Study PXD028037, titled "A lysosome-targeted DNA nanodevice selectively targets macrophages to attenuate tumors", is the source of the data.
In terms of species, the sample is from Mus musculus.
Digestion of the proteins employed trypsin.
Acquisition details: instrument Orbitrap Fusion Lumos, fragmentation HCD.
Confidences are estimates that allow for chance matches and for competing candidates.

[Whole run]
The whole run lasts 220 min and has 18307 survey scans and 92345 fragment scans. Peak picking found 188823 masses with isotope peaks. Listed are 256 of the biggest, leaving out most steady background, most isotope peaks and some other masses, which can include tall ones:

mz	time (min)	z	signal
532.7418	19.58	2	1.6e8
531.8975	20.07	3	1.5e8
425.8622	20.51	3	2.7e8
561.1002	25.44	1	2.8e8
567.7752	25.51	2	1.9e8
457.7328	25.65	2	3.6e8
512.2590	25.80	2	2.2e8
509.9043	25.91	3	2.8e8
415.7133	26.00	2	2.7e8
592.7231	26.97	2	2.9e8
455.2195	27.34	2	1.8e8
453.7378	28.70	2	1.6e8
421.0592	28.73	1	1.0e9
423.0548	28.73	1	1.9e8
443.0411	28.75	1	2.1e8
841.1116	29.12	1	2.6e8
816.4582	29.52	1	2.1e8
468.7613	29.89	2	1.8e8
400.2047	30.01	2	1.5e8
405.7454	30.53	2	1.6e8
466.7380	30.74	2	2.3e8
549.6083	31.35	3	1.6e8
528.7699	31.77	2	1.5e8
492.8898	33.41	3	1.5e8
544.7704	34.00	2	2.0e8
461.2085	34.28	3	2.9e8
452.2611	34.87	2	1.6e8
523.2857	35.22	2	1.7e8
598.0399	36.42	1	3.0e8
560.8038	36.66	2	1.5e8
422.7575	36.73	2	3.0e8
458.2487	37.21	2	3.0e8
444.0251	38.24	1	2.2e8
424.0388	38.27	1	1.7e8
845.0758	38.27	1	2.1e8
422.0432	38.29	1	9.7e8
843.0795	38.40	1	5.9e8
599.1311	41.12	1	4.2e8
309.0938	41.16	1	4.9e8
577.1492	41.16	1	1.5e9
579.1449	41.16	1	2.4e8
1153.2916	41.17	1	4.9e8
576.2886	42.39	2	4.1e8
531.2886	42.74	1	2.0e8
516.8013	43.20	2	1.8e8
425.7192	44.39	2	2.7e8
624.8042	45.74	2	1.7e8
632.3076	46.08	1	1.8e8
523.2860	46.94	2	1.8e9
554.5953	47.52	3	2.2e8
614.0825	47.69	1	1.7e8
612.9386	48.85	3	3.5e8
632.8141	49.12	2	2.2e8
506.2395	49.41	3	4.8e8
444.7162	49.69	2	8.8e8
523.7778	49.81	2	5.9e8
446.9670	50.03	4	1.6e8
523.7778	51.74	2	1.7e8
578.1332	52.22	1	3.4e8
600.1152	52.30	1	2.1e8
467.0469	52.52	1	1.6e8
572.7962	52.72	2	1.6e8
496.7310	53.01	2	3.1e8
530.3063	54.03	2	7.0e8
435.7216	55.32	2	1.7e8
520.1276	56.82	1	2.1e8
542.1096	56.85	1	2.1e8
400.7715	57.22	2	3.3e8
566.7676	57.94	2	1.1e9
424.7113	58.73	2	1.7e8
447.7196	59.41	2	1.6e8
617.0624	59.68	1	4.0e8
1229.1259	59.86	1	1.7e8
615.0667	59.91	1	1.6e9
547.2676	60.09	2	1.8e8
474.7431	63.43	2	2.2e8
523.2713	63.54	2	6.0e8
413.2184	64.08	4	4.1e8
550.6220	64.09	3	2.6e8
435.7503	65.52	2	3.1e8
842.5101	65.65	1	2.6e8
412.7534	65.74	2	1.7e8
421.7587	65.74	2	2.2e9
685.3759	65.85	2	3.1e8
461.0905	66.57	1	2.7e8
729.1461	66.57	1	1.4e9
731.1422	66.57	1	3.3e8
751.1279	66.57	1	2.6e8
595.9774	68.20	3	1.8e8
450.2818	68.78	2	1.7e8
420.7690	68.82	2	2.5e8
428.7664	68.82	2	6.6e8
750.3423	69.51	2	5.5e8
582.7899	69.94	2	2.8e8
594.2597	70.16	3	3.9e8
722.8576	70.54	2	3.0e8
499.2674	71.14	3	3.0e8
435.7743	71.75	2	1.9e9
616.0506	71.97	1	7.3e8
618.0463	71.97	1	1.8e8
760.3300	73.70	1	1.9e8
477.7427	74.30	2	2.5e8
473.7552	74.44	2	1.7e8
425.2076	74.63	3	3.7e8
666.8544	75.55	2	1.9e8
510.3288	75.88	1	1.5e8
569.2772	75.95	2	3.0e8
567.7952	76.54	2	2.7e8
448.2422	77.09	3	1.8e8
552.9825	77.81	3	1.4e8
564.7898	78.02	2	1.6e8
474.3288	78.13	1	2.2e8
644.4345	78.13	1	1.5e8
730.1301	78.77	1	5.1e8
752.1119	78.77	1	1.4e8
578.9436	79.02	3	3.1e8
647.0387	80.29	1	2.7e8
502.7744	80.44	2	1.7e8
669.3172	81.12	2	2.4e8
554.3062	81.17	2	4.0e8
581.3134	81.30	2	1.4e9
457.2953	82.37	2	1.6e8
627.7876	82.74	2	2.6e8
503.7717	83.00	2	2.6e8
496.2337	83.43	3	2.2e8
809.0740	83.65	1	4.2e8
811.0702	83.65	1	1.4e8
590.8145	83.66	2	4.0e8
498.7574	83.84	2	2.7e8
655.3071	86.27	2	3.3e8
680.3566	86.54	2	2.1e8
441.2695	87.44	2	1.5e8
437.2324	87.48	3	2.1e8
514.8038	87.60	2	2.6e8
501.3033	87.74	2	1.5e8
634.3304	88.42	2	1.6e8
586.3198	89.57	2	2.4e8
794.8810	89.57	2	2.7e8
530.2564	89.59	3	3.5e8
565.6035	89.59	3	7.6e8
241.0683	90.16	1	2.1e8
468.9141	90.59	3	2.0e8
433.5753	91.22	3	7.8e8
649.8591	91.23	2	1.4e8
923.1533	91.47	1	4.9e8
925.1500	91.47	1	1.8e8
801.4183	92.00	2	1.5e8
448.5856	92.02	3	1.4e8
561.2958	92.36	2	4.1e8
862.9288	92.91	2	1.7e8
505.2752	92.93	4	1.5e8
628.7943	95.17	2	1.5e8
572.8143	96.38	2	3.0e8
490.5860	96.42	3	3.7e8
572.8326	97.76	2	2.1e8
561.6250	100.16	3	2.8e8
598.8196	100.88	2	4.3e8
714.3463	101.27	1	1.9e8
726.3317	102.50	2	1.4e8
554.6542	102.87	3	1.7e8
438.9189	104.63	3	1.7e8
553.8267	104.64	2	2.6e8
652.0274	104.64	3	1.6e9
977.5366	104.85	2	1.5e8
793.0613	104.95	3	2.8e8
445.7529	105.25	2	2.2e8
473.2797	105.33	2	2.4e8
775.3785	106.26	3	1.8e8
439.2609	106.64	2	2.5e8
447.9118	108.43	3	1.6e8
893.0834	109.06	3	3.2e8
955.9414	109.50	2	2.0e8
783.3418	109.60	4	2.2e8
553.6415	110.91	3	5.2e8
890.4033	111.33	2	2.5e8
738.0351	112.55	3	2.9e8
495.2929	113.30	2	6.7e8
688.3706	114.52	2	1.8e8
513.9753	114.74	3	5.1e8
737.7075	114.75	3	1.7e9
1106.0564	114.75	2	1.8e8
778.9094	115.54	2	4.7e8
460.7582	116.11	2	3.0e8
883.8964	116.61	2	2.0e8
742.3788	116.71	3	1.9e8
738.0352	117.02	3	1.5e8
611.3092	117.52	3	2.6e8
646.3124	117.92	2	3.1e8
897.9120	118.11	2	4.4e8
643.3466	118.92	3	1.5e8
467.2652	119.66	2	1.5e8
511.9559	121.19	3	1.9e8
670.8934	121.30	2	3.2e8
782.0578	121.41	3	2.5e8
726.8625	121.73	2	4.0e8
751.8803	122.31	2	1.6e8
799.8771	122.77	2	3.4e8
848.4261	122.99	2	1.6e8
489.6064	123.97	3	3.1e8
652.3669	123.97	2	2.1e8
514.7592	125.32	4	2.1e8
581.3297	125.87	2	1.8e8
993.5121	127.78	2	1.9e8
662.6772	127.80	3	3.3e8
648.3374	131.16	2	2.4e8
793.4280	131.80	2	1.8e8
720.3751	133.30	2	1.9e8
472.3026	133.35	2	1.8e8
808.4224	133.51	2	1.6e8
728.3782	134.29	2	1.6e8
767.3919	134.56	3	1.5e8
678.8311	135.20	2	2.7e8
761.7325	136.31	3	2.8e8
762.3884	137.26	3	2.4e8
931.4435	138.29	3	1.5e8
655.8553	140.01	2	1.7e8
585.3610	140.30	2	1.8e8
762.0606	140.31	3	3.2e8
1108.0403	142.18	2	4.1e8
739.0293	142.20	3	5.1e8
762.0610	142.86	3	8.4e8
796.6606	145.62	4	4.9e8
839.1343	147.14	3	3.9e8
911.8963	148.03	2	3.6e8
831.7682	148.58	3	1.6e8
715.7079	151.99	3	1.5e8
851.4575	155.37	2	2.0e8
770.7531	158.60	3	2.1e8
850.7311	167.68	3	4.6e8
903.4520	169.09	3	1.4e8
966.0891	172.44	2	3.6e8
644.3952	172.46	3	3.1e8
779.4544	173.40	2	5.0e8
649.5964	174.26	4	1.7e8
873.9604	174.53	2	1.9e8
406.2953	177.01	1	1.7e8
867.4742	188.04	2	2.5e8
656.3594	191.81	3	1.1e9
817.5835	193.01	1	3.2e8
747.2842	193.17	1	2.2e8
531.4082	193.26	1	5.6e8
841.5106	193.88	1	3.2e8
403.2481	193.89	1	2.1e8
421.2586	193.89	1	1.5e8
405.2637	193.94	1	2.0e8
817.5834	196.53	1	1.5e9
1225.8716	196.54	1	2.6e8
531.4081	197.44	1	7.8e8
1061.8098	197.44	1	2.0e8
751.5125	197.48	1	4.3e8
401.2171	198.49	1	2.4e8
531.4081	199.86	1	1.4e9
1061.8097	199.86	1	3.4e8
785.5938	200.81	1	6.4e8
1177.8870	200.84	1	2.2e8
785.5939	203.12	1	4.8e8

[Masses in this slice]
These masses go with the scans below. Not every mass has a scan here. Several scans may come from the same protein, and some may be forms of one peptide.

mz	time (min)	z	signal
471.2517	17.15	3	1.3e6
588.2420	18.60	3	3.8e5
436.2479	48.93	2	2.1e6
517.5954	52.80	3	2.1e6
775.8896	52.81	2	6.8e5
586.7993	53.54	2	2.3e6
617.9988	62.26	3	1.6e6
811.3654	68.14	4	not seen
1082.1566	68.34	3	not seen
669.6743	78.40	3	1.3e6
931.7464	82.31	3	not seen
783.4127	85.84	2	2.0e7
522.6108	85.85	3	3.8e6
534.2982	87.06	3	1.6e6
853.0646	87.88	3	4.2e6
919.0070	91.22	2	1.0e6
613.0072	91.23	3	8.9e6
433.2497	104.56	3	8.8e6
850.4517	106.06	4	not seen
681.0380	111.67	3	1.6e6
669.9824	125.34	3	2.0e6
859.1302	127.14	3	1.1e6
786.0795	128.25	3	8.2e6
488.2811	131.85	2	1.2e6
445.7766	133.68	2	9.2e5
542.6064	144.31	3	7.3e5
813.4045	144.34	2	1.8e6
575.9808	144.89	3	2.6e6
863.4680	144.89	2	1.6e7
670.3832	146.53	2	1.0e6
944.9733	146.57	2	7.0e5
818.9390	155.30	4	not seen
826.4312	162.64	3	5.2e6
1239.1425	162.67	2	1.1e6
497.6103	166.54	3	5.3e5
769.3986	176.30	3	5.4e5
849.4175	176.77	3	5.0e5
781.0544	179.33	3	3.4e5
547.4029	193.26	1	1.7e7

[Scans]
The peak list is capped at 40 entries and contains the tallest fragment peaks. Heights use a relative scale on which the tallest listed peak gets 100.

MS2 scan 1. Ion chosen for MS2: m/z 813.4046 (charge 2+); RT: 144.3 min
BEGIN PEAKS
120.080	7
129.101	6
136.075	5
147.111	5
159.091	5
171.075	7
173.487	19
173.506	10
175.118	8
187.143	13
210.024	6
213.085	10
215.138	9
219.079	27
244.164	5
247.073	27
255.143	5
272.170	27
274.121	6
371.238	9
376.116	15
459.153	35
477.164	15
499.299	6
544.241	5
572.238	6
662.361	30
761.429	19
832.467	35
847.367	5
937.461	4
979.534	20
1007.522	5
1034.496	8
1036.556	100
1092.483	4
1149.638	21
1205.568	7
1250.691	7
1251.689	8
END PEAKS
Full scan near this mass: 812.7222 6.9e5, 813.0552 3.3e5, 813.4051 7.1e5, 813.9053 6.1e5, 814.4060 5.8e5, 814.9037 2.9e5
Putative peptide: DMETIGFAVYQVPR
P(correct): 99%
Also possible: none
From: Calpain-1 catalytic subunit (Capn1, O35350)
Peaks accounted for: y9 = 1036.556, y7 = 832.467, b4-H2O = 459.153, y5 = 662.361, a2 = 219.079, y2 = 272.170, b2 = 247.073, y10 = 1149.638, y8 = 979.534, y6 = 761.429, b4 = 477.164, b3 = 376.116, int TI-CO = 187.143, y3 = 371.238, int TI = 215.138, y1 = 175.118, y11 13C = 1251.689, y11 = 1250.691, imm F = 120.080, b5-H2O = 572.238, y4 = 499.299, b8-H2O = 847.367, imm Y = 136.075, y2-NH3 = 255.143

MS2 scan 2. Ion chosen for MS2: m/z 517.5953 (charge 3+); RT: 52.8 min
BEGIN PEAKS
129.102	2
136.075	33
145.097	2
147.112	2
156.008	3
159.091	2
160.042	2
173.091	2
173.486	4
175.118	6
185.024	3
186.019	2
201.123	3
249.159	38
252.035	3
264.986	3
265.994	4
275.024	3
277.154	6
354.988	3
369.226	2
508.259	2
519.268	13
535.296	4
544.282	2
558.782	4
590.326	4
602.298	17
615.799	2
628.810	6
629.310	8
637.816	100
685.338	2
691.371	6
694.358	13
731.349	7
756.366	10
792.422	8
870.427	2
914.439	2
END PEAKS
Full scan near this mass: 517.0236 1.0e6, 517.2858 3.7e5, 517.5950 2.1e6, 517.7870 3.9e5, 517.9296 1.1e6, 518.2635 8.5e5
Putative peptide: YIASTQRPDGTWR
P(correct): 99%
Also possible: none
From: Partner of Y14 and mago (Pym1, Q8CHP5)
Peaks accounted for: y11++ = 637.816, a2 = 249.159, imm Y = 136.075, y10++ = 602.298, y4 = 519.268, y12++ = 694.358, y11-H2O++ 13C = 629.310, y6 = 731.349, y11-H2O++ = 628.810, y1 = 175.118, b2 = 277.154, y9++ = 558.782, y7-NH3 = 870.427, y8++ = 508.259, imm W = 159.091

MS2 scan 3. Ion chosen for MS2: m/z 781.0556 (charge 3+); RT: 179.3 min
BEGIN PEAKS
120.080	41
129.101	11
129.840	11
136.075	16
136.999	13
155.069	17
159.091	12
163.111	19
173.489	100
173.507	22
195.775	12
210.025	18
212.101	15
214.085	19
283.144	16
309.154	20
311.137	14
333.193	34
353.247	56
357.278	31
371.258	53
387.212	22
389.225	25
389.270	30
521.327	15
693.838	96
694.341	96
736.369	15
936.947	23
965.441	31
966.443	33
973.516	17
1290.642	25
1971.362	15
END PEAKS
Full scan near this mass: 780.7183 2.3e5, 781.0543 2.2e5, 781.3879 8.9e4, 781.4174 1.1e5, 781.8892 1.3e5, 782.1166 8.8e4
Putative peptide: no reliable match

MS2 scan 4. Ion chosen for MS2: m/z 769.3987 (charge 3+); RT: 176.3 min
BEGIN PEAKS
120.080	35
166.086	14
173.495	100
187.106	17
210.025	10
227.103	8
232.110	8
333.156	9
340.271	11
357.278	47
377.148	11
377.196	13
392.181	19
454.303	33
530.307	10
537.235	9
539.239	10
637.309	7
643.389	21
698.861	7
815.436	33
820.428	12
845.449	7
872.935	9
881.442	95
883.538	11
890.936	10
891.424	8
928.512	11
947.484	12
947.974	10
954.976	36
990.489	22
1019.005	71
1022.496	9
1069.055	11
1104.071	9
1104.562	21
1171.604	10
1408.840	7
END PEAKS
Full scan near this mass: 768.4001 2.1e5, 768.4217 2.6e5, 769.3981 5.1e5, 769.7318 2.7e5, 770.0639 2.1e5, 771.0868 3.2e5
Putative peptide: VGIGAFPTEQINEIGDLLQNR with a sodium ion in place of a proton (+21.982 Da); the site is not settled
P(correct): 90%
Also possible: none
From: Adenylosuccinate synthetase isozyme 1 (Adss1, P28650)
Peaks accounted for: y15++ = 881.442, y18++ = 1019.005, y16++ = 954.976, imm F = 120.080, y7 = 815.436, y17++ = 990.489, y5 = 643.389, y8 = 928.512, y10 = 1171.604, y4 = 530.307, y15-NH3++ = 872.935, y20++ = 1104.071, b10 = 1022.496

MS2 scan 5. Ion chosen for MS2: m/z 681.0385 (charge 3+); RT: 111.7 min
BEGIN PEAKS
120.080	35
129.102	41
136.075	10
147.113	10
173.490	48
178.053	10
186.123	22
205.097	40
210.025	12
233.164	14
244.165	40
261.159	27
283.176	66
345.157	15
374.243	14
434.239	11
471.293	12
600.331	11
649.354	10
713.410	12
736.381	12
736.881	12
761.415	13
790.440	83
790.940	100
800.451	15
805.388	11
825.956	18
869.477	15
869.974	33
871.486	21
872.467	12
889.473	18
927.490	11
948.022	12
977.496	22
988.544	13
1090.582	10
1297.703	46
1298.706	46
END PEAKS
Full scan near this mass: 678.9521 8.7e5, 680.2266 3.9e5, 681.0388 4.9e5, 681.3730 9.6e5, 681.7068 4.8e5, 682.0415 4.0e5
Putative peptide: FGVSAPGKPSLEASLEVGAPK
P(correct): 99%
Also possible: none
From: AHNAK nucleoprotein 2 (Ahnak2, A0A7N9VR94)
Peaks accounted for: y16++ 13C = 790.940, y16++ = 790.440, int PGK = 283.176, y13 13C = 1298.706, y13 = 1297.703, y1-H2O = 129.102, b2 = 205.097, y2 = 244.165, imm F = 120.080, y9 = 871.486, y17++ = 825.956, y18++ = 869.477, y8 = 800.451, y5 = 471.293, y6 = 600.331, y1 = 147.113, y13++ = 649.354

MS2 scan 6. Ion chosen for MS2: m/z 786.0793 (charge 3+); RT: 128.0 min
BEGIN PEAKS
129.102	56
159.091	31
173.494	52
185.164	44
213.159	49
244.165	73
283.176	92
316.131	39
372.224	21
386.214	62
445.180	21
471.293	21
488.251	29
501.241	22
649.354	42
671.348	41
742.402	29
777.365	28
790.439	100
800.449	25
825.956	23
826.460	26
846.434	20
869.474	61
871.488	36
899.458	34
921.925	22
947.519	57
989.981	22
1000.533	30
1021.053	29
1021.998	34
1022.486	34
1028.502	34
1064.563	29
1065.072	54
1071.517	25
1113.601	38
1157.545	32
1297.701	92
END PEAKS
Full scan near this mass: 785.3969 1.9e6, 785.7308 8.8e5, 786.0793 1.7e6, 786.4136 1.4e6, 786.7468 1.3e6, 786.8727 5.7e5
Relative to scan 5, the neutral mass is about 315.12 Da heavier. Shared peaks include scan 5's y5, y8, y9, y13, y13++, y16++, y17++ and y18++.
Putative peptide: MPSFGVSAPGKPSLEASLEVGAPK
P(correct): 99%
Also possible: none
From: AHNAK nucleoprotein 2 (Ahnak2, A0A7N9VR94)
Peaks accounted for: y16++ = 790.439, y13 = 1297.701, int PGK = 283.176, y2 = 244.165, y18++ = 869.474, y20++ = 947.519, y1-H2O = 129.102, y22++ 13C = 1065.072, y13++ = 649.354, b3 = 316.131, y9 = 871.488, y10 = 1000.533, y22++ = 1064.563, y23+++ = 742.402, y21++ = 1021.053, int PSFGV = 488.251, b8 = 777.365, y17++ 13C = 826.460, y8 = 800.449, y17++ = 825.956, y4 = 372.224, y5 = 471.293
Further peaks fit a co-eluting peptide: EVWEELDGLDPNR (2+), giving y3 = 386.214, y4 = 501.241, y6 = 671.348, y8 = 899.458, y9 = 1028.502, y10 = 1157.545

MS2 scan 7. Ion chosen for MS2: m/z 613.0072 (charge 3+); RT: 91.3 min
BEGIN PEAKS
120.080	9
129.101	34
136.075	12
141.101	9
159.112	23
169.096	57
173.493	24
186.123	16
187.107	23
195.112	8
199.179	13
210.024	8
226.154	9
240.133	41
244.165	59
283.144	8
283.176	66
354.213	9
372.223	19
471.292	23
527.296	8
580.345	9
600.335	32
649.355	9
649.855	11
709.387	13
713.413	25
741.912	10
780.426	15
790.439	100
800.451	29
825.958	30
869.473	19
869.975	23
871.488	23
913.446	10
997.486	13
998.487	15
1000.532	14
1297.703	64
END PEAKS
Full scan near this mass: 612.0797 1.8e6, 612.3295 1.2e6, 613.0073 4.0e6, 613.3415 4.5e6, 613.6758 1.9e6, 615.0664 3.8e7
Against scan 5, the neutral mass is about 204.09 Da lighter. Recurring here: scan 5's y6, y8, y9, y13, y13++, y16++, y17++ and y18++.
Putative peptide: VSAPGKPSLEASLEVGAPK
P(correct): 99%
Also possible: none
From: AHNAK nucleoprotein 2 (Ahnak2, A0A7N9VR94)
Peaks accounted for: y16++ = 790.439, int PGK = 283.176, y13 = 1297.703, y2 = 244.165, b2-H2O = 169.096, b3-H2O = 240.133, y1-H2O = 129.101, y6 = 600.335, y17++ = 825.958, y8 = 800.451, y7 = 713.413, y5 = 471.292, b2 = 187.107, y18++ 13C = 869.975, a2 = 159.112, y9 = 871.488, y4 = 372.223, y18++ = 869.473, int GK = 186.123, y10 = 1000.532, y13++ 13C = 649.855, y15++ = 741.912, y2-H2O = 226.154, y4-H2O = 354.213, int PGKPSL = 580.345, y13++ = 649.355, y16+++ = 527.296

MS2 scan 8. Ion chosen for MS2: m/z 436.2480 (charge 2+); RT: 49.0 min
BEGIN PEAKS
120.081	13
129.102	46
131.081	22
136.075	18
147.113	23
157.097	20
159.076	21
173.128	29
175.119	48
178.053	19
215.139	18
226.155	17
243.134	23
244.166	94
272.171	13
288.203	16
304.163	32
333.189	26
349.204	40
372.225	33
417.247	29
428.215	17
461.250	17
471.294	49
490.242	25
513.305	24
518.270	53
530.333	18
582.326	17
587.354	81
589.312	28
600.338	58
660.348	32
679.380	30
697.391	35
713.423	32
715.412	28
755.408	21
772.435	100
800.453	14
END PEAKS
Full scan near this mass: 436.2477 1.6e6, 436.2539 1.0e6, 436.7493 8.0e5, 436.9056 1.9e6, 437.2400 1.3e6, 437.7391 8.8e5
Compared with scan 7, this peptide measures about 965.52 Da lighter. Shared peaks include scan 7's y2, y4, y5, y6, y7 and y8.
Putative peptide: ASLEVGAPK
P(correct): 99%
Also possible: none
From: AHNAK nucleoprotein 2 (Ahnak2, A0A7N9VR94)
Peaks accounted for: y2 = 244.166, y6 = 600.338, y5 = 471.294, y1-H2O = 129.102, y4 = 372.225, y7 = 713.423, y1 = 147.113, a2 = 131.081, b2 = 159.076, y6-H2O = 582.326, y2-H2O = 226.155, y8 = 800.453

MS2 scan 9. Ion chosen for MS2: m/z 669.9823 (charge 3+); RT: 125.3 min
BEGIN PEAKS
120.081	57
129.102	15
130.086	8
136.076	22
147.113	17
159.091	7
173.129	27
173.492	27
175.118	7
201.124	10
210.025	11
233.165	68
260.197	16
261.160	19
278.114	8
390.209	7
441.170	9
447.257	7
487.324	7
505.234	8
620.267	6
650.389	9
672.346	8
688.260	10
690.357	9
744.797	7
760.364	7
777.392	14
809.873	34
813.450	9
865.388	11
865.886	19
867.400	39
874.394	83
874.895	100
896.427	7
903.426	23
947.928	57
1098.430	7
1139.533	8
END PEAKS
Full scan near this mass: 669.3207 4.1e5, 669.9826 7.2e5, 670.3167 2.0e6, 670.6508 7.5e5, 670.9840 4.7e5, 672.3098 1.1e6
Putative peptide: LFEC[+57.0215]DRDQMYYNLLK
P(correct): 99%
Also possible: none
From: Leucine-rich PPR motif-containing protein, mitochondrial (Lrpprc, Q6PB66)
Peaks accounted for: y13++ 13C = 874.895, y13++ = 874.394, a2 = 233.165, imm F = 120.081, y14++ = 947.928, y12++ = 809.873, imm Y = 136.076, y13-H2O++ 13C = 865.886, b2 = 261.160, y1 = 147.113, y2 = 260.197, y1-H2O = 129.102, y13-H2O++ = 865.388, y5 = 650.389, y6 = 813.450, y1-NH3 = 130.086, int YN = 278.114, y10++ = 672.346, y4 = 487.324

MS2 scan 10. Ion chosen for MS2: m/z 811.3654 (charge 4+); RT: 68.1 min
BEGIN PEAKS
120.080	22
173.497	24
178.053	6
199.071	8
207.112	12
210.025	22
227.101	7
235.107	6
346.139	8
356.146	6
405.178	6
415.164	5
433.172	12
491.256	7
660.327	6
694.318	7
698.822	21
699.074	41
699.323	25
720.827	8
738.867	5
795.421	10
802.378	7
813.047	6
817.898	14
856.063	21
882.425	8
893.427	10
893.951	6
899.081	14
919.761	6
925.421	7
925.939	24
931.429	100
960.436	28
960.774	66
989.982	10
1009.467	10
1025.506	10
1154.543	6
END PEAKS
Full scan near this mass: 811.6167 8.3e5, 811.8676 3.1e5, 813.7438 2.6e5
Putative peptide: ESFSPEEEEEAKSEGTSARPGSEAMVASSAR
P(correct): 90%
Also possible: none
From: AHNAK nucleoprotein 2 (Ahnak2, A0A7N9VR94)
Peaks accounted for: y27+++ = 931.429, y28+++ 13C = 960.774, y28+++ = 960.436, y19++ = 925.939, imm F = 120.080, y25+++ = 856.063, y17++ = 817.898, y26+++ = 899.081, int SF-CO = 207.112, b4-H2O = 433.172, y21++ = 1025.506, y29+++ = 1009.467, y20++ = 989.982, b3-H2O = 346.139, b2-H2O = 199.071, y18++ = 882.425, int PE = 227.101, y5 = 491.256, y24+++ = 813.047, int SF = 235.107, y20+++ = 660.327, y23++ = 1154.543, int PEE = 356.146, y15++ = 738.867

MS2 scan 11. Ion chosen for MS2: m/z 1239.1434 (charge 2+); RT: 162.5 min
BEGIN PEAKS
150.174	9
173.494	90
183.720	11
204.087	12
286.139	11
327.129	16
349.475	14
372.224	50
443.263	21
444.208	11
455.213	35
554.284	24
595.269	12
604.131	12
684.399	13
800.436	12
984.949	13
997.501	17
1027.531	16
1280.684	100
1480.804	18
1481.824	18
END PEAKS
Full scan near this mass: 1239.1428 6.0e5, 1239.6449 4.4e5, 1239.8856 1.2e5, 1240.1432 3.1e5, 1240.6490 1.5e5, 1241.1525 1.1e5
Putative peptide: GEVSAPDLEVSLPGVEVDIQAPGAK
P(correct): 90%
Also possible: none
From: AHNAK nucleoprotein 2 (Ahnak2, A0A7N9VR94)
Peaks accounted for: y13 = 1280.684, y4 = 372.224, int PDLE = 455.213, y6-NH3 = 554.284, y5 = 443.263, y15 = 1480.804, b10 = 997.501, y10 = 1027.531, y7 = 684.399, b5 = 444.208, b3 = 286.139

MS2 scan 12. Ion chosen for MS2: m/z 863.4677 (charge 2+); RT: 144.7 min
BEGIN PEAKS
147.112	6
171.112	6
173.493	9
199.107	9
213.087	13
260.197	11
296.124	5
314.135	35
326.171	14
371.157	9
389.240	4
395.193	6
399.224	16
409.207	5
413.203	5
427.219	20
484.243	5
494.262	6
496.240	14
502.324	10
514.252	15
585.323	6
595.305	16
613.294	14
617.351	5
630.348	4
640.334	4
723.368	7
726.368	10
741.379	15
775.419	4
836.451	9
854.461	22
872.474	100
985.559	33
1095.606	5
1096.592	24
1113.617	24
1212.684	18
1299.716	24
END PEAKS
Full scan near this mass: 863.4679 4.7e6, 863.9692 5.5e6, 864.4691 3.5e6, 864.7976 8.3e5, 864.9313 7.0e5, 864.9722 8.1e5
Putative peptide: TPDLSVQLPSADLELK
P(correct): 99%
Also possible: none
From: AHNAK nucleoprotein 2 (Ahnak2, A0A7N9VR94)
Peaks accounted for: y8 = 872.474, b3 = 314.135, y9 = 985.559, y12 = 1299.716, y10 = 1113.617, y10-NH3 = 1096.592, b8 = 854.461, b4 = 427.219, y11 = 1212.684, b6-H2O = 595.305, a4 = 399.224, b5 = 514.252, b7 = 741.379, int PDL = 326.171, b5-H2O = 496.240, int PD = 213.087, y2 = 260.197, y4 = 502.324, int PSAD = 371.157, b8-H2O = 836.451, b2 = 199.107, b7-H2O = 723.368, a2 = 171.112, y1 = 147.112, int PSADL = 484.243, int PDLS = 413.203, y5 = 617.351, y10-H2O = 1095.606, b3-H2O = 296.124, b4-H2O = 409.207, int PDLSVQ = 640.334, y7 = 775.419, y3 = 389.240

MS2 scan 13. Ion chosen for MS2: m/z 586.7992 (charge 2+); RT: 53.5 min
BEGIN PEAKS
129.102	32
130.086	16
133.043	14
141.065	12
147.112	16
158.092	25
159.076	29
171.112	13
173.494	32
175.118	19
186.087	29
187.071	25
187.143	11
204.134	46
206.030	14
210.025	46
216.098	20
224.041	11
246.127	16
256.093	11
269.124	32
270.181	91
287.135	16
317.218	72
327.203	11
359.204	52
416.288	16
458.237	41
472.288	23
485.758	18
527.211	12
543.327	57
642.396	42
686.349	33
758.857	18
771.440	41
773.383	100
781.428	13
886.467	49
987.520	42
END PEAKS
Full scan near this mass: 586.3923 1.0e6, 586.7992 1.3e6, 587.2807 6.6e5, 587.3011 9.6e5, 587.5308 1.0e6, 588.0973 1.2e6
Putative peptide: GESQEVALPSR
P(correct): 99%
Also possible: none
From: AHNAK nucleoprotein 2 (Ahnak2, A0A7N9VR94)
Peaks accounted for: y5 = 543.327, y3 = 359.204, y6 = 642.396, y7 = 771.440, a2 = 159.076, b2 = 187.071, y1-NH3 = 158.092, y4 = 472.288, y1 = 175.118, b3-H2O = 256.093

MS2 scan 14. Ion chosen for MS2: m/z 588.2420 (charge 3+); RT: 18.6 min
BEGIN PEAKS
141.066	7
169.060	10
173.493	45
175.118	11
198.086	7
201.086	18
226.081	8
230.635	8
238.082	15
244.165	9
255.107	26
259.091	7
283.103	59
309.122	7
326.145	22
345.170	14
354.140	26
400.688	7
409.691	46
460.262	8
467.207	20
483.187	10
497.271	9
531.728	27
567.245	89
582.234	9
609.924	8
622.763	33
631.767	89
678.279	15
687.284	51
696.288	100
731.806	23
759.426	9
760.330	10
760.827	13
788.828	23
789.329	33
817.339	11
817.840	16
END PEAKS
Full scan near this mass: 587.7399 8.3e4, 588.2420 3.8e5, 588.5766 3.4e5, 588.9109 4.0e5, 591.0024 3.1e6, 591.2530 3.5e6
Putative peptide: EGGGAEEAEDEGGDRER
P(correct): 99%
Also possible: none
From: A-kinase anchoring protein 17A (Akap17a, A0AAA9WW07)
Peaks accounted for: y12++ = 696.288, y11++ = 631.767, y10++ = 567.245, b4-H2O = 283.103, y12-H2O++ = 687.284, y7++ = 409.691, y15++ 13C = 789.329, y11-H2O++ = 622.763, y9++ = 531.728, b5-H2O = 354.140, y13++ = 731.806, y15++ = 788.828, y8++ = 467.207, int AE = 201.086, y16++ 13C = 817.840, y6++ = 345.170, y1 = 175.118, y16++ = 817.339, b2-H2O = 169.060, b6-H2O = 483.187, prec-H2O+++ = 582.234, b3-H2O = 226.081, y3++ = 230.635, y3 = 460.262, int EE = 259.091, y7-H2O++ = 400.688

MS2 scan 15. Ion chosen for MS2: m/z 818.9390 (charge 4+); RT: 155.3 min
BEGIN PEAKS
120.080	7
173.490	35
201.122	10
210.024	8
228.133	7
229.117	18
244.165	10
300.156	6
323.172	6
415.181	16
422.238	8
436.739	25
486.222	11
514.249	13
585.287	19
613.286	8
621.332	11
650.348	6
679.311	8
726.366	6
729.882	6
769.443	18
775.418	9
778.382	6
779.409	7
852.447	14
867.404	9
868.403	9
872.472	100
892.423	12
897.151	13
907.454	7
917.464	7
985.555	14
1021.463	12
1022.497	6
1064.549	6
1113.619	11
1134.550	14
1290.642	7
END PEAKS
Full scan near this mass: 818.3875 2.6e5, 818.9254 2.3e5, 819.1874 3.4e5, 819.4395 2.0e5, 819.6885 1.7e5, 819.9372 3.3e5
Compared with scan 12, this peptide measures about 1546.81 Da heavier. Recurring here: scan 12's y7, y8, y9 and y10.
Putative peptide: VEADVAPPQVQGDLKTPDLSVQLPSADLELK
P(correct): 90%
Also possible: none
From: AHNAK nucleoprotein 2 (Ahnak2, A0A7N9VR94)
Peaks accounted for: y8 = 872.472, y8++ = 436.739, b6 = 585.287, b2 = 229.117, b4 = 415.181, y9 = 985.555, b5 = 514.249, y10 = 1113.619, a2 = 201.122, y7 = 775.418, int PSADLE = 613.286, int PPQV = 422.238, b9 = 907.454, int QV = 228.133, int PPQ = 323.172, b3 = 300.156

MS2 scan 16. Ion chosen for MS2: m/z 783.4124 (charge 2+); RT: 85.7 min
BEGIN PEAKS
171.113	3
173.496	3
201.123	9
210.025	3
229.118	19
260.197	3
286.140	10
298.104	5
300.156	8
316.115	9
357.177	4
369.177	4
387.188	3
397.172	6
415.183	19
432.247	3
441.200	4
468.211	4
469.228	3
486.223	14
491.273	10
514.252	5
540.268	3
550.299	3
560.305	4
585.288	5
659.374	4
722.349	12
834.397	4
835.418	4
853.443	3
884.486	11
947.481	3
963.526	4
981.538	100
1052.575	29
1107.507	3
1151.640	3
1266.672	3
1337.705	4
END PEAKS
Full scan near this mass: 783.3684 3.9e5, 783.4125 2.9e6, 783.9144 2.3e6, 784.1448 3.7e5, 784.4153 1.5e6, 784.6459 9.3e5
Compared with scan 15, the neutral mass is about 1706.92 Da lighter. Recurring here: that scan's b2, b3, b4, b5 and b6.
Putative peptide: VEADVAPPQVQGDLK
P(correct): 99%
Also possible: none
From: AHNAK nucleoprotein 2 (Ahnak2, A0A7N9VR94)
Peaks accounted for: y9 = 981.538, y10 = 1052.575, b4 = 415.183, b2 = 229.118, y8 = 884.486, y9++ = 491.273, int ADV = 286.140, a2 = 201.123, int EAD = 316.115, b3 = 300.156, b4-H2O = 397.172, b6 = 585.288, b5 = 514.252, int EAD-H2O = 298.104, int ADVA = 357.177, y9-H2O = 963.526, y5 = 560.305, y6 = 659.374, y13 = 1337.705, int VA = 171.113, y11 = 1151.640, int PPQVQ = 550.299, y2 = 260.197, y12 = 1266.672, a4 = 387.188, y4 = 432.247

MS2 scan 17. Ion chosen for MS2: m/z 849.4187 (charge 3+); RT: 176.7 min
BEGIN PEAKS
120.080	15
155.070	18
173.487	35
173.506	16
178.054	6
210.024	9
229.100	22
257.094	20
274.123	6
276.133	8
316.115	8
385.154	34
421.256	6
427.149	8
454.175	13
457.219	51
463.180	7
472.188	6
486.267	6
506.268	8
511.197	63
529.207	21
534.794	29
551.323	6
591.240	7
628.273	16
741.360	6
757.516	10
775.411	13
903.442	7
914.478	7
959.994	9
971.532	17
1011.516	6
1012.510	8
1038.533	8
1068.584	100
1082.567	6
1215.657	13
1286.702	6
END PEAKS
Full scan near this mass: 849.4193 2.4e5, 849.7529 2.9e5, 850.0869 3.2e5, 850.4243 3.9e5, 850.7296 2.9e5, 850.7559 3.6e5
Putative peptide: C[+39.9949]LQSGVLFQDEAFPPVSHSLGFK
P(correct): 75%
Also possible: none
From: Calpain-1 catalytic subunit (Capn1, O35350), if the peptide is right
Peaks accounted for: y10 = 1068.584, b5-H2O = 511.197, b3 = 385.154, y10++ = 534.794, a2 = 229.100, b5 = 529.207, b2 = 257.094, y9 = 971.532, b6 = 628.273, imm F = 120.080, b4-H2O = 454.175, y7 = 775.411, y11 = 1215.657, y17++ = 959.994, int DEA = 316.115, int FQ = 276.133, y16++ = 903.442, int DEAF = 463.180, y9++ = 486.267, b4 = 472.188, y12 = 1286.702, b7 = 741.360, y5 = 551.323

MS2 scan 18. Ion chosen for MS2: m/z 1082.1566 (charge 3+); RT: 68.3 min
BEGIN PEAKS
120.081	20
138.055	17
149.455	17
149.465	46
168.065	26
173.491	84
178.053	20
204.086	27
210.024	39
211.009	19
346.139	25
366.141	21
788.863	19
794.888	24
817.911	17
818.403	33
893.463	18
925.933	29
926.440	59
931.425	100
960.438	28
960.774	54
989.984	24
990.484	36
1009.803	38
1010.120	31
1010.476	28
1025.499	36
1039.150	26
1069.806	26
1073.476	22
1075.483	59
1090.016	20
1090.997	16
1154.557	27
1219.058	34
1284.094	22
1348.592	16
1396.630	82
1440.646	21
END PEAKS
Putative peptide: ESFSPEEEEEAKSEGTSARPGSEAMVASSAR picked at isotope +2
P(correct): 90%
Also possible: none
From: AHNAK nucleoprotein 2 (Ahnak2, A0A7N9VR94)
Peaks accounted for: y27++ = 1396.630, y19++ 13C = 926.440, prec-H2O+++ = 1075.483, y28+++ 13C = 960.774, y10-H2O = 990.484, y21++ = 1025.499, y24++ = 1219.058, y19++ = 925.933, y28+++ = 960.438, y23++ = 1154.557, b3-H2O = 346.139, y20++ = 989.984, y22++ = 1090.016, imm F = 120.081, y17++ = 817.911

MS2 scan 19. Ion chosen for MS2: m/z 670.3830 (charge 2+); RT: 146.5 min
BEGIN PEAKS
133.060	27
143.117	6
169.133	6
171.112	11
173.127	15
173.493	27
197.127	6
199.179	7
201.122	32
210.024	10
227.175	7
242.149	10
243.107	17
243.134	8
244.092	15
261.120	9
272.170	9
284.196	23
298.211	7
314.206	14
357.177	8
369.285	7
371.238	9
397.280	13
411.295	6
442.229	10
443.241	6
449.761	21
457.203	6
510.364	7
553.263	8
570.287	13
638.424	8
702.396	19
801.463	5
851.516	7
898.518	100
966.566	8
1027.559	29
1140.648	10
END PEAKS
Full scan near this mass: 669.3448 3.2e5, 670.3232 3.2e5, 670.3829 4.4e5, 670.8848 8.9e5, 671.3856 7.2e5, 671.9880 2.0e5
Putative peptide: VALILQNVDLQN
P(correct): 99%
Also possible: none
From: 1,4-alpha-glucan-branching enzyme (Gbe1, Q9D6Y9)
Peaks accounted for: y1 = 133.060, b3 = 284.196, y2-H2O = 243.107, y2-NH3 = 244.092, b4 = 397.280, y5-H2O = 570.287, b2 = 171.112, int NVDL = 442.229, y2 = 261.120, y3-NH3 = 357.177, b9 = 966.566, b6 = 638.424, a4 = 369.285, int ALI = 298.211, b5 = 510.364, int ALIL = 411.295, a2 = 143.117, int QNVD = 457.203
Further peaks fit a co-eluting peptide: SLIEPVSMIVPR (2+), giving b2 = 201.122, y2 = 272.170, b3 = 314.206, y3 = 371.238, y6 = 702.396, y7 = 801.463, y8 = 898.518, y9 = 1027.559, y10 = 1140.648

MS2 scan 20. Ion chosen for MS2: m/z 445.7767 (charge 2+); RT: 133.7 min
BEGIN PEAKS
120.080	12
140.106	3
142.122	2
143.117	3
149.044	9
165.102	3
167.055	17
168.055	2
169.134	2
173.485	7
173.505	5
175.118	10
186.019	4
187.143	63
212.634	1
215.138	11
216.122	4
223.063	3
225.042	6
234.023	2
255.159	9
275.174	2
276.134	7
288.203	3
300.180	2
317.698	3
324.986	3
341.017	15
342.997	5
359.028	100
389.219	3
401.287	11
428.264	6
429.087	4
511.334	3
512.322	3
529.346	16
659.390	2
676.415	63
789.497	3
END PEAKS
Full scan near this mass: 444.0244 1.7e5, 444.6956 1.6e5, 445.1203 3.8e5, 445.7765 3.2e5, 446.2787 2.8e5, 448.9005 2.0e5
Putative peptide: TLFQLLR
P(correct): 99%
Also possible: none
From: NADH dehydrogenase [ubiquinone] 1 beta subcomplex subunit 1 (Ndufb1, P0DN34)
Peaks accounted for: a2 = 187.143, y5 = 676.415, y4 = 529.346, imm F = 120.080, y3 = 401.287, b2 = 215.138, y1 = 175.118, int FQ = 276.134, int LFQ = 389.219, y4-NH3 = 512.322, y2 = 288.203, y4-H2O = 511.334, y6 = 789.497, y5-NH3 = 659.390

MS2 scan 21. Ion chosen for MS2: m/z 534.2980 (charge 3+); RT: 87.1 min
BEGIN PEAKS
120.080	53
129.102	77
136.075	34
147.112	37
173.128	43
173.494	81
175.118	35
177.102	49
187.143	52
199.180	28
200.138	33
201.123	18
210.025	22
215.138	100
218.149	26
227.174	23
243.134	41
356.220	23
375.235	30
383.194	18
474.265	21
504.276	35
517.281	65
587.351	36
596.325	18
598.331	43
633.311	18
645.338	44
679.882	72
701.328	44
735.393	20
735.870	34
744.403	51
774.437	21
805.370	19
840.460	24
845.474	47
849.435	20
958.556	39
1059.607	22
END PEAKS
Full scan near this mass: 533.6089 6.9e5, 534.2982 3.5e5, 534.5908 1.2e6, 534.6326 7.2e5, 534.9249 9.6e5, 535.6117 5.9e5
Putative peptide: LEGELTLADKDVVAK
P(correct): 99%
Also possible: none
From: AHNAK nucleoprotein 2 (Ahnak2, A0A7N9VR94)
Peaks accounted for: a2 = 215.138, y1-H2O = 129.102, y13++ = 679.882, y14++ = 744.403, y8 = 845.474, b2 = 243.134, y9 = 958.556, y1 = 147.112, y2-H2O = 200.138, y2 = 218.149, y10 = 1059.607, y7 = 774.437, y14-H2O++ = 735.393, y2-NH3 = 201.123

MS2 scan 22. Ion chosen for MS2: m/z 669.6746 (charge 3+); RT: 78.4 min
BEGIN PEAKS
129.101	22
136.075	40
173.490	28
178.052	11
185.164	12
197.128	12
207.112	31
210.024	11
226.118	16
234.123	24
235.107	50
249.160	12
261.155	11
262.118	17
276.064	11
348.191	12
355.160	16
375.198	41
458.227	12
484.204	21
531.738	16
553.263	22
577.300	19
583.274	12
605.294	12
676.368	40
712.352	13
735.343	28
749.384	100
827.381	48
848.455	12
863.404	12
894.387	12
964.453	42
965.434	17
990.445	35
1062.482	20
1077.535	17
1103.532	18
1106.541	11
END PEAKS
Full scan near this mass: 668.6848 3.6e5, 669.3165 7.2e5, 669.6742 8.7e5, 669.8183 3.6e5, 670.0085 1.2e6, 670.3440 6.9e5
Putative peptide: VKEGYVPQEEVPVYENK
P(correct): 90%
Also possible: none
From: Partner of Y14 and mago (Pym1, Q8CHP5)
Peaks accounted for: y6 = 749.384, y6++ = 375.198, b6 = 676.368, imm Y = 136.075, y4 = 553.263, y1-H2O = 129.101, int PQEE = 484.204, b5 = 577.300, int PQE = 355.160, int PQEEV = 583.274, y7 = 848.455, y2 = 261.155, y9 = 1106.541
Further peaks fit a co-eluting peptide: YALYDATYETK (2+), giving b2 = 235.107, b3 = 348.191, y6 = 712.352, y7 = 827.381, y8 = 990.445, y9 = 1103.532

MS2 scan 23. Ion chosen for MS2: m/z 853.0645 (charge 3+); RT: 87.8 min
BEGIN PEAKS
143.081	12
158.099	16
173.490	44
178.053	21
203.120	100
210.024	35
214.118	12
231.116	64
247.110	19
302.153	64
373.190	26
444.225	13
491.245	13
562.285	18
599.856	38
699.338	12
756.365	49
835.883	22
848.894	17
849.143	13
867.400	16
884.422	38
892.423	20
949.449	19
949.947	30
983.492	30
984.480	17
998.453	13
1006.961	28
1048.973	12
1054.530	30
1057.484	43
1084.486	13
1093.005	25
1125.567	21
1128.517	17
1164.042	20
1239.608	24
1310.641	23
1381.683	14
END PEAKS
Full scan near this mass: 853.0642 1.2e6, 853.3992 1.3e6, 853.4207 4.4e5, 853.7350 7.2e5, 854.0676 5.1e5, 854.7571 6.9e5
Putative peptide: not identified

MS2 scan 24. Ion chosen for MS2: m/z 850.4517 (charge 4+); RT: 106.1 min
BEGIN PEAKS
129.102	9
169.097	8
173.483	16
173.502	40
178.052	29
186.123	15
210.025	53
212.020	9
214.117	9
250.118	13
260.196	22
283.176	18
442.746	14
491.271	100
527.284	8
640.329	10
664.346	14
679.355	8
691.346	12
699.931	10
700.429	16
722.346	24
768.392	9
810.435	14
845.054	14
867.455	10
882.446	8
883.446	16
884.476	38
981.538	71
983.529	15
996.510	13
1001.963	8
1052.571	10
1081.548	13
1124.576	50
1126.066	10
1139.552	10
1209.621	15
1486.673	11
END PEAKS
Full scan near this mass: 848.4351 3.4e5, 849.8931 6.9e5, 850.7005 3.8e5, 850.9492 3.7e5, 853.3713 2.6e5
Relative to scan 16, the neutral mass is about 1832.97 Da heavier. The peaks in common include that scan's y2, y8, y9, y9++ and y10.
Putative peptide: VSAPGKPSQEASLEVGAPKVEADVAPPQVQGDLK
P(correct): 60%
Also possible: none
From: AHNAK nucleoprotein 2 (Ahnak2, A0A7N9VR94), if the peptide is right
Peaks accounted for: y9++ = 491.271, y9 = 981.538, b23++ = 1124.576, y8 = 884.476, y2 = 260.196, int PGK = 283.176, b25++ = 1209.621, int GK = 186.123, y8++ = 442.746, y29+++ = 996.510, b14++ = 691.346, y10 = 1052.571, b12 = 1139.552, y8-NH3 = 867.455, int PKVEAD = 640.329, y1-H2O = 129.102, b2-H2O = 169.097

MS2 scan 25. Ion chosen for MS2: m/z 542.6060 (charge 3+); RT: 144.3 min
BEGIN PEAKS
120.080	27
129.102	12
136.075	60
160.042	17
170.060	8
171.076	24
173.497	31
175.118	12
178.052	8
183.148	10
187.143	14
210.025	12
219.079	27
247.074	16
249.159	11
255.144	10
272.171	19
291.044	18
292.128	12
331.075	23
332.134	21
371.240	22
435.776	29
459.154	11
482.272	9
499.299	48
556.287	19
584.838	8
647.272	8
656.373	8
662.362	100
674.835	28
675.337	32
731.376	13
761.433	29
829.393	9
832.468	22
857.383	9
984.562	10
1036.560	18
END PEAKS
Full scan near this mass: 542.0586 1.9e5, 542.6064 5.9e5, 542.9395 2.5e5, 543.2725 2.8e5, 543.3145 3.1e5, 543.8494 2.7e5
Same neutral mass as scan 1, in a different charge state and at about the same time. Shared peaks include scan 1's y1, y2, y3, y4, y5, y6, y7 and y9.
Putative peptide: DMETIGFAVYQVPR
P(correct): 99%
Also possible: none
From: Calpain-1 catalytic subunit (Capn1, O35350)
Peaks accounted for: y5 = 662.362, imm Y = 136.075, y4 = 499.299, y6 = 761.433, imm F = 120.080, a2 = 219.079, y3 = 371.240, y7 = 832.468, y2 = 272.171, y9 = 1036.560, b2 = 247.074, int YQ = 292.128, y1 = 175.118, b4-H2O = 459.154, y2-NH3 = 255.144, y4-NH3 = 482.272, b6 = 647.272

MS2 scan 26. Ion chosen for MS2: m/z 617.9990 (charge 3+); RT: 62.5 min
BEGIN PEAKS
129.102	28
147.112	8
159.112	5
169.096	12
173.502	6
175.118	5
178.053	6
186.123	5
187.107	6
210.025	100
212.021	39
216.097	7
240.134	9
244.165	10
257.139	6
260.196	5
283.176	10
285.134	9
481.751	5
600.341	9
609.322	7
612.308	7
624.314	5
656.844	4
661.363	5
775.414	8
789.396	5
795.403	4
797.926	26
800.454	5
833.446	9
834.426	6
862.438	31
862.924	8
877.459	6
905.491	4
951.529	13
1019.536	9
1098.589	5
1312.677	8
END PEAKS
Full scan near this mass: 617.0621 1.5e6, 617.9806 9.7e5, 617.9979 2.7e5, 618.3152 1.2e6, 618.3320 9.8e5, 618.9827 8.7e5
Compared with scan 8, this peptide measures about 980.49 Da heavier. Shared peaks include scan 8's y1, y2, y6 and y8.
Putative peptide: VSAPGKPSQEASLEVGAPK
P(correct): 90%
Also possible: none
From: AHNAK nucleoprotein 2 (Ahnak2, A0A7N9VR94)
Peaks accounted for: y1-H2O = 129.102, y16++ = 797.926, b2-H2O = 169.096, int PGK = 283.176, y2 = 244.165, y6 = 600.341, y17++ = 833.446, b3-H2O = 240.134, y13 = 1312.677, y1 = 147.112, b2 = 187.107, y8 = 800.454, a2 = 159.112, y13++ = 656.844

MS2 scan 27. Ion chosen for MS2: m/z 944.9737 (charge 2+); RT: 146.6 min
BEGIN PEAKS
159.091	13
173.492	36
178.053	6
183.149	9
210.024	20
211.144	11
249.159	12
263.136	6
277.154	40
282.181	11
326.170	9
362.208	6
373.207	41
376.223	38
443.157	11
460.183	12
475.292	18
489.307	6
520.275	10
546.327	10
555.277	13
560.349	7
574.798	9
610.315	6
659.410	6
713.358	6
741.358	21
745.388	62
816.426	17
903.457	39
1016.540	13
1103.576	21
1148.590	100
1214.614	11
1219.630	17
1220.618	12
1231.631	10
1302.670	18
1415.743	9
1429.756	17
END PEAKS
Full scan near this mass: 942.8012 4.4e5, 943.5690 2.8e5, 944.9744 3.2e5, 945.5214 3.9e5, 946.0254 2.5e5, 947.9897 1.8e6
Putative peptide: WSADPLAPGAFC[+57.0215]TQIVR
P(correct): 60%
Also possible: none
From: AHNAK nucleoprotein 2 (Ahnak2, A0A7N9VR94), if the peptide is right
Peaks accounted for: y10 = 1148.590, b7 = 741.358, y11 = 1219.630, y13 = 1429.756, imm W = 159.091, b4 = 460.183, int PLA = 282.181, y10++ = 574.798, int DPL = 326.170, a7 = 713.358, y11++ = 610.315
Further peaks fit a co-eluting peptide: IYVVLAQSISAPQFPEK (2+), giving b2 = 277.154, y3 = 373.207, b3 = 376.223, b4 = 475.292, y4 = 520.275, b6 = 659.410, y6 = 745.388, y7 = 816.426, y8 = 903.457, y9 = 1016.540, y10 = 1103.576, y11 = 1231.631, y12 = 1302.670

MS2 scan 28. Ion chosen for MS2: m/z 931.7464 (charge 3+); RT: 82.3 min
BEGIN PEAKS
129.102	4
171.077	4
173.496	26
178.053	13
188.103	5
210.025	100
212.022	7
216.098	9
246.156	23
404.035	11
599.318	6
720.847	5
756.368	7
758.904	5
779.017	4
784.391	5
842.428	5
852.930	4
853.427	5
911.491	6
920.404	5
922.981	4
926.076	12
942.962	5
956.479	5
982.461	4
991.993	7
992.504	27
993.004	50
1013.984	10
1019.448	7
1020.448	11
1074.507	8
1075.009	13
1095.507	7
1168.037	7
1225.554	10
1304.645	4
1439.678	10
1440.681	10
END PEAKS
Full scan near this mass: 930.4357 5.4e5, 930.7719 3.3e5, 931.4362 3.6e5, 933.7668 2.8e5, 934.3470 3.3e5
Putative peptide: NTEDGEGQEEHKPQEETVTFFDAR
P(correct): 90%
Also possible: none
From: AHNAK nucleoprotein 2 (Ahnak2, A0A7N9VR94)
Peaks accounted for: y2 = 246.156, y18++ 13C = 1075.009, prec-NH3+++ = 926.076, y12 13C = 1440.681, y12 = 1439.678, b2 = 216.098, y18++ = 1074.507, y6 = 756.368, b18++ = 1019.448, a2 = 188.103, y8 = 956.479, y13++ = 784.391, y14++ 13C = 853.427, y14++ = 852.930

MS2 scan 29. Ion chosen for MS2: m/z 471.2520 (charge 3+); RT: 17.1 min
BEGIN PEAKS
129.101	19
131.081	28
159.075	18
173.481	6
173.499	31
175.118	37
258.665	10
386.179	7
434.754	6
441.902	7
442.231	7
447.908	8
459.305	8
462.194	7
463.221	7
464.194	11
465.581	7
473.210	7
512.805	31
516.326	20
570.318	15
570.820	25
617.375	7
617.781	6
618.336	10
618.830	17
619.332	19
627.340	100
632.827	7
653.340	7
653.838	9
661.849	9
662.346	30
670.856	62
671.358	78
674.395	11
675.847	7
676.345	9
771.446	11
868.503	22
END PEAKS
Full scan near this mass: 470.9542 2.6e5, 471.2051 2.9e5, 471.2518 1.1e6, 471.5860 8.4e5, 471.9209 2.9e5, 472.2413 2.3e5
Putative peptide: ASNDRPPGTGGVKR
P(correct): 99%
Also possible: none
From: Adenylosuccinate synthetase isozyme 1 (Adss1, P28650)
Peaks accounted for: y12++ = 627.340, y13++ 13C = 671.358, y13++ = 670.856, y1 = 175.118, y10++ = 512.805, y13-NH3++ = 662.346, a2 = 131.081, y9 = 868.503, y5 = 516.326, y12-NH3++ 13C = 619.332, b2 = 159.075, y12-NH3++ = 618.830, y11++ = 570.318, y7 = 674.395, y8 = 771.446, y5++ = 258.665, y12-H2O++ = 618.336, y13-H2O++ = 661.849, y4 = 459.305, int NDR = 386.179, int SNDR = 473.210, y6 = 617.375, prec-NH3+++ = 465.581, y9++ = 434.754

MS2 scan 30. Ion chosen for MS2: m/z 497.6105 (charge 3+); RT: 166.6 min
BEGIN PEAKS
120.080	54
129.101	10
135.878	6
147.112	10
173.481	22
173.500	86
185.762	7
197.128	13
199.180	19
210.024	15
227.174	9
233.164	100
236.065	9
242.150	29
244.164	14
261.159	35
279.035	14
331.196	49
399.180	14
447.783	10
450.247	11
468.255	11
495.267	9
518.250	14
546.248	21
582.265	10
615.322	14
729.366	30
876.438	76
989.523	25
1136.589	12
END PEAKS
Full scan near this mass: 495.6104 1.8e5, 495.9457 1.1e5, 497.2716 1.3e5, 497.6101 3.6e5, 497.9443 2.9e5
Putative peptide: AGLLFIFNFHPSK
P(correct): 99%
Also possible: none
From: 1,4-alpha-glucan-branching enzyme (Gbe1, Q9D6Y9)
Peaks accounted for: int LF-CO = 233.164, y7 = 876.438, imm F = 120.080, y3 = 331.196, int LF = 261.159, y6 = 729.366, b3 = 242.150, y8 = 989.523, int FNFH = 546.248, int LL-CO = 199.180, y5 = 615.322, y9 = 1136.589, y4-H2O = 450.247, y4 = 468.255, y1 = 147.112, y1-H2O = 129.101, y8++ = 495.267, int LL = 227.174

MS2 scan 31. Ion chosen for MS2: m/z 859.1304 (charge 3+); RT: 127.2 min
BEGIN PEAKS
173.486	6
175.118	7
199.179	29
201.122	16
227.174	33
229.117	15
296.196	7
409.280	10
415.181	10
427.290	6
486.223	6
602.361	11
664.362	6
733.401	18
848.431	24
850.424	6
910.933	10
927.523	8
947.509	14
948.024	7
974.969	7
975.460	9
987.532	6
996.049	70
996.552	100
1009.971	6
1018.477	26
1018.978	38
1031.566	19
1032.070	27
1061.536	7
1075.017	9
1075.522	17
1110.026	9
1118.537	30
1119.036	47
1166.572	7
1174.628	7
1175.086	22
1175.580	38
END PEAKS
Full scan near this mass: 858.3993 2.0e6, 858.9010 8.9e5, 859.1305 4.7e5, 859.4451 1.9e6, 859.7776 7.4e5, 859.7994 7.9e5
Compared with scan 16, the neutral mass is about 1009.56 Da heavier. The peaks in common include that scan's b2 and b4. Moved by the same mass, divided by the ion's charge: that scan's y9++ to 996.049 (y18++ here).
Putative peptide: VEADVAPPQVQGDLKTPDLSVQLR
P(correct): 90%
Also possible: none
From: AHNAK nucleoprotein 2 (Ahnak2, A0A7N9VR94)
Peaks accounted for: y18++ 13C = 996.552, y18++ = 996.049, y19++ 13C = 1032.070, y19++ = 1031.566, a2 = 201.122, b2 = 229.117, y17++ = 947.509, y5 = 602.361, b4 = 415.181, y8 = 927.523, y1 = 175.118
Further peaks fit a co-eluting peptide: LLISLSQGNRDESTNVDMSLVQR (3+), giving b2 = 227.174, b4 = 427.290, y6 = 733.401, y7 = 848.431, y9 = 1061.536

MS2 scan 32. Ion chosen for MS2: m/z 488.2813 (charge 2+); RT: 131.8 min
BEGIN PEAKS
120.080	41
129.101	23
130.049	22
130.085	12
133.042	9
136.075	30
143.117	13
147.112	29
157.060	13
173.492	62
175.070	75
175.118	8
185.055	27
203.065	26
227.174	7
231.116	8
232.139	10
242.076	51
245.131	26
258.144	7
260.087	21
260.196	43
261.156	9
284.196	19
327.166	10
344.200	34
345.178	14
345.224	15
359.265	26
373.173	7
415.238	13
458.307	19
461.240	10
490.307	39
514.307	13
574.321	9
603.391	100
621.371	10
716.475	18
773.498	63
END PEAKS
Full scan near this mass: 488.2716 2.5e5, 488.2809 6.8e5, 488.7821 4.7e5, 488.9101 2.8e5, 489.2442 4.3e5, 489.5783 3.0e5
Putative peptide: DSGILMVLK
P(correct): 99%
Also possible: none
From: COX assembly mitochondrial protein homolog (Cmc1, Q9CPZ8)
Peaks accounted for: y5 = 603.391, a2 = 175.070, y7 = 773.498, b3-H2O = 242.076, y2 = 260.196, y4 = 490.307, int LMV = 344.200, y1 = 147.112, b2-H2O = 185.055, int LM = 245.131, y3 = 359.265, b2 = 203.065, y1-H2O = 129.101, b3 = 260.087, int GIL = 284.196, y6 = 716.475, a4 = 345.178, int GILM = 415.238, y1-NH3 = 130.085, int MV = 231.116, int IL = 227.174, b4 = 373.173, int SGI = 258.144

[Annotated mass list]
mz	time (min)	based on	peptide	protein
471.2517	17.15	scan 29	ASNDRPPGTGGVKR	Adss1
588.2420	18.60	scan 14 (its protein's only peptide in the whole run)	EGGGAEEAEDEGGDRER	Akap17a (rests on one peptide)
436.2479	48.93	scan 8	ASLEVGAPK	Ahnak2
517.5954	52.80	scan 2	YIASTQRPDGTWR	Pym1
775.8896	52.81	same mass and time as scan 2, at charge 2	YIASTQRPDGTWR	Pym1
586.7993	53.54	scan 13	GESQEVALPSR	Ahnak2
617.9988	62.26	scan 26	VSAPGKPSQEASLEVGAPK	Ahnak2
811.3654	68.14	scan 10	ESFSPEEEEEAKSEGTSARPGSEAMVASSAR	Ahnak2
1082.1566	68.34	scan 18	ESFSPEEEEEAKSEGTSARPGSEAMVASSAR picked at isotope +2	Ahnak2
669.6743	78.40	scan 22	VKEGYVPQEEVPVYENK	Pym1
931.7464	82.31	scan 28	NTEDGEGQEEHKPQEETVTFFDAR	Ahnak2
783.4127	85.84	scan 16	VEADVAPPQVQGDLK	Ahnak2
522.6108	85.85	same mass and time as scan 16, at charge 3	VEADVAPPQVQGDLK	Ahnak2
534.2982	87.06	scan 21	LEGELTLADKDVVAK	Ahnak2
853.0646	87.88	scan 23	unknown	-
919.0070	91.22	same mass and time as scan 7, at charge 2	VSAPGKPSLEASLEVGAPK	Ahnak2
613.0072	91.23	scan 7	VSAPGKPSLEASLEVGAPK	Ahnak2
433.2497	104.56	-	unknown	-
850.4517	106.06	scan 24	VSAPGKPSQEASLEVGAPKVEADVAPPQVQGDLK (uncertain)	Ahnak2, if the peptide is right
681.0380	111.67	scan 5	FGVSAPGKPSLEASLEVGAPK	Ahnak2
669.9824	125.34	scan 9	LFEC[+57.0215]DRDQMYYNLLK	Lrpprc
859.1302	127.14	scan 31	VEADVAPPQVQGDLKTPDLSVQLR	Ahnak2
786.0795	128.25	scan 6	MPSFGVSAPGKPSLEASLEVGAPK	Ahnak2
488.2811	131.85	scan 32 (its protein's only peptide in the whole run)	DSGILMVLK	Cmc1 (rests on one peptide)
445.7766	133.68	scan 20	TLFQLLR	Ndufb1
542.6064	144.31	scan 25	DMETIGFAVYQVPR	Capn1
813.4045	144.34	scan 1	DMETIGFAVYQVPR	Capn1
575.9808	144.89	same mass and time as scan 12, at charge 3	TPDLSVQLPSADLELK	Ahnak2
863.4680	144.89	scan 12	TPDLSVQLPSADLELK	Ahnak2
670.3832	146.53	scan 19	VALILQNVDLQN	Gbe1
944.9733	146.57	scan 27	WSADPLAPGAFC[+57.0215]TQIVR (uncertain)	Ahnak2, if the peptide is right
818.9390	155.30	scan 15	VEADVAPPQVQGDLKTPDLSVQLPSADLELK	Ahnak2
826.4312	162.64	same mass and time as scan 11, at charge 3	GEVSAPDLEVSLPGVEVDIQAPGAK	Ahnak2
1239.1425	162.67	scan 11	GEVSAPDLEVSLPGVEVDIQAPGAK	Ahnak2
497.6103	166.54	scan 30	AGLLFIFNFHPSK	Gbe1
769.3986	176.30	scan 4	VGIGAFPTEQINEIGDLLQNR with a sodium ion in place of a proton (+21.982 Da); the site is not settled	Adss1
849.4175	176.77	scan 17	C[+39.9949]LQSGVLFQDEAFPPVSHSLGFK (uncertain)	Capn1, if the peptide is right
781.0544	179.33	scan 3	unknown	-
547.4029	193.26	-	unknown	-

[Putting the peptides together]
- Scans 2 and 22: 2 peptides of Partner of Y14 and mago (Pym1, Q8CHP5). These scans cover residues 15-27 and 32-48 of its 203 residues.
- Scans 4 and 29: 2 peptides of Adenylosuccinate synthetase isozyme 1 (Adss1, P28650). These scans cover residues 6-19 and 305-325 of its 457 residues.
- Scans 5, 6, 7, 8, 10, 11, 12, 13, 15, 16, 18, 21, 26, 28 and 31: 14 peptides of AHNAK nucleoprotein 2 (Ahnak2, A0A7N9VR94). These scans cover residues 476-490, 501-555, 624-648, 1716-1758, 3200-3210 and 3424-3478 of its 3501 residues. Scans 24 and 27 may belong here too.
- Scans 19 and 30: 2 peptides of 1,4-alpha-glucan-branching enzyme (Gbe1, Q9D6Y9). These scans cover residues 619-631 and 691-702 of its 702 residues.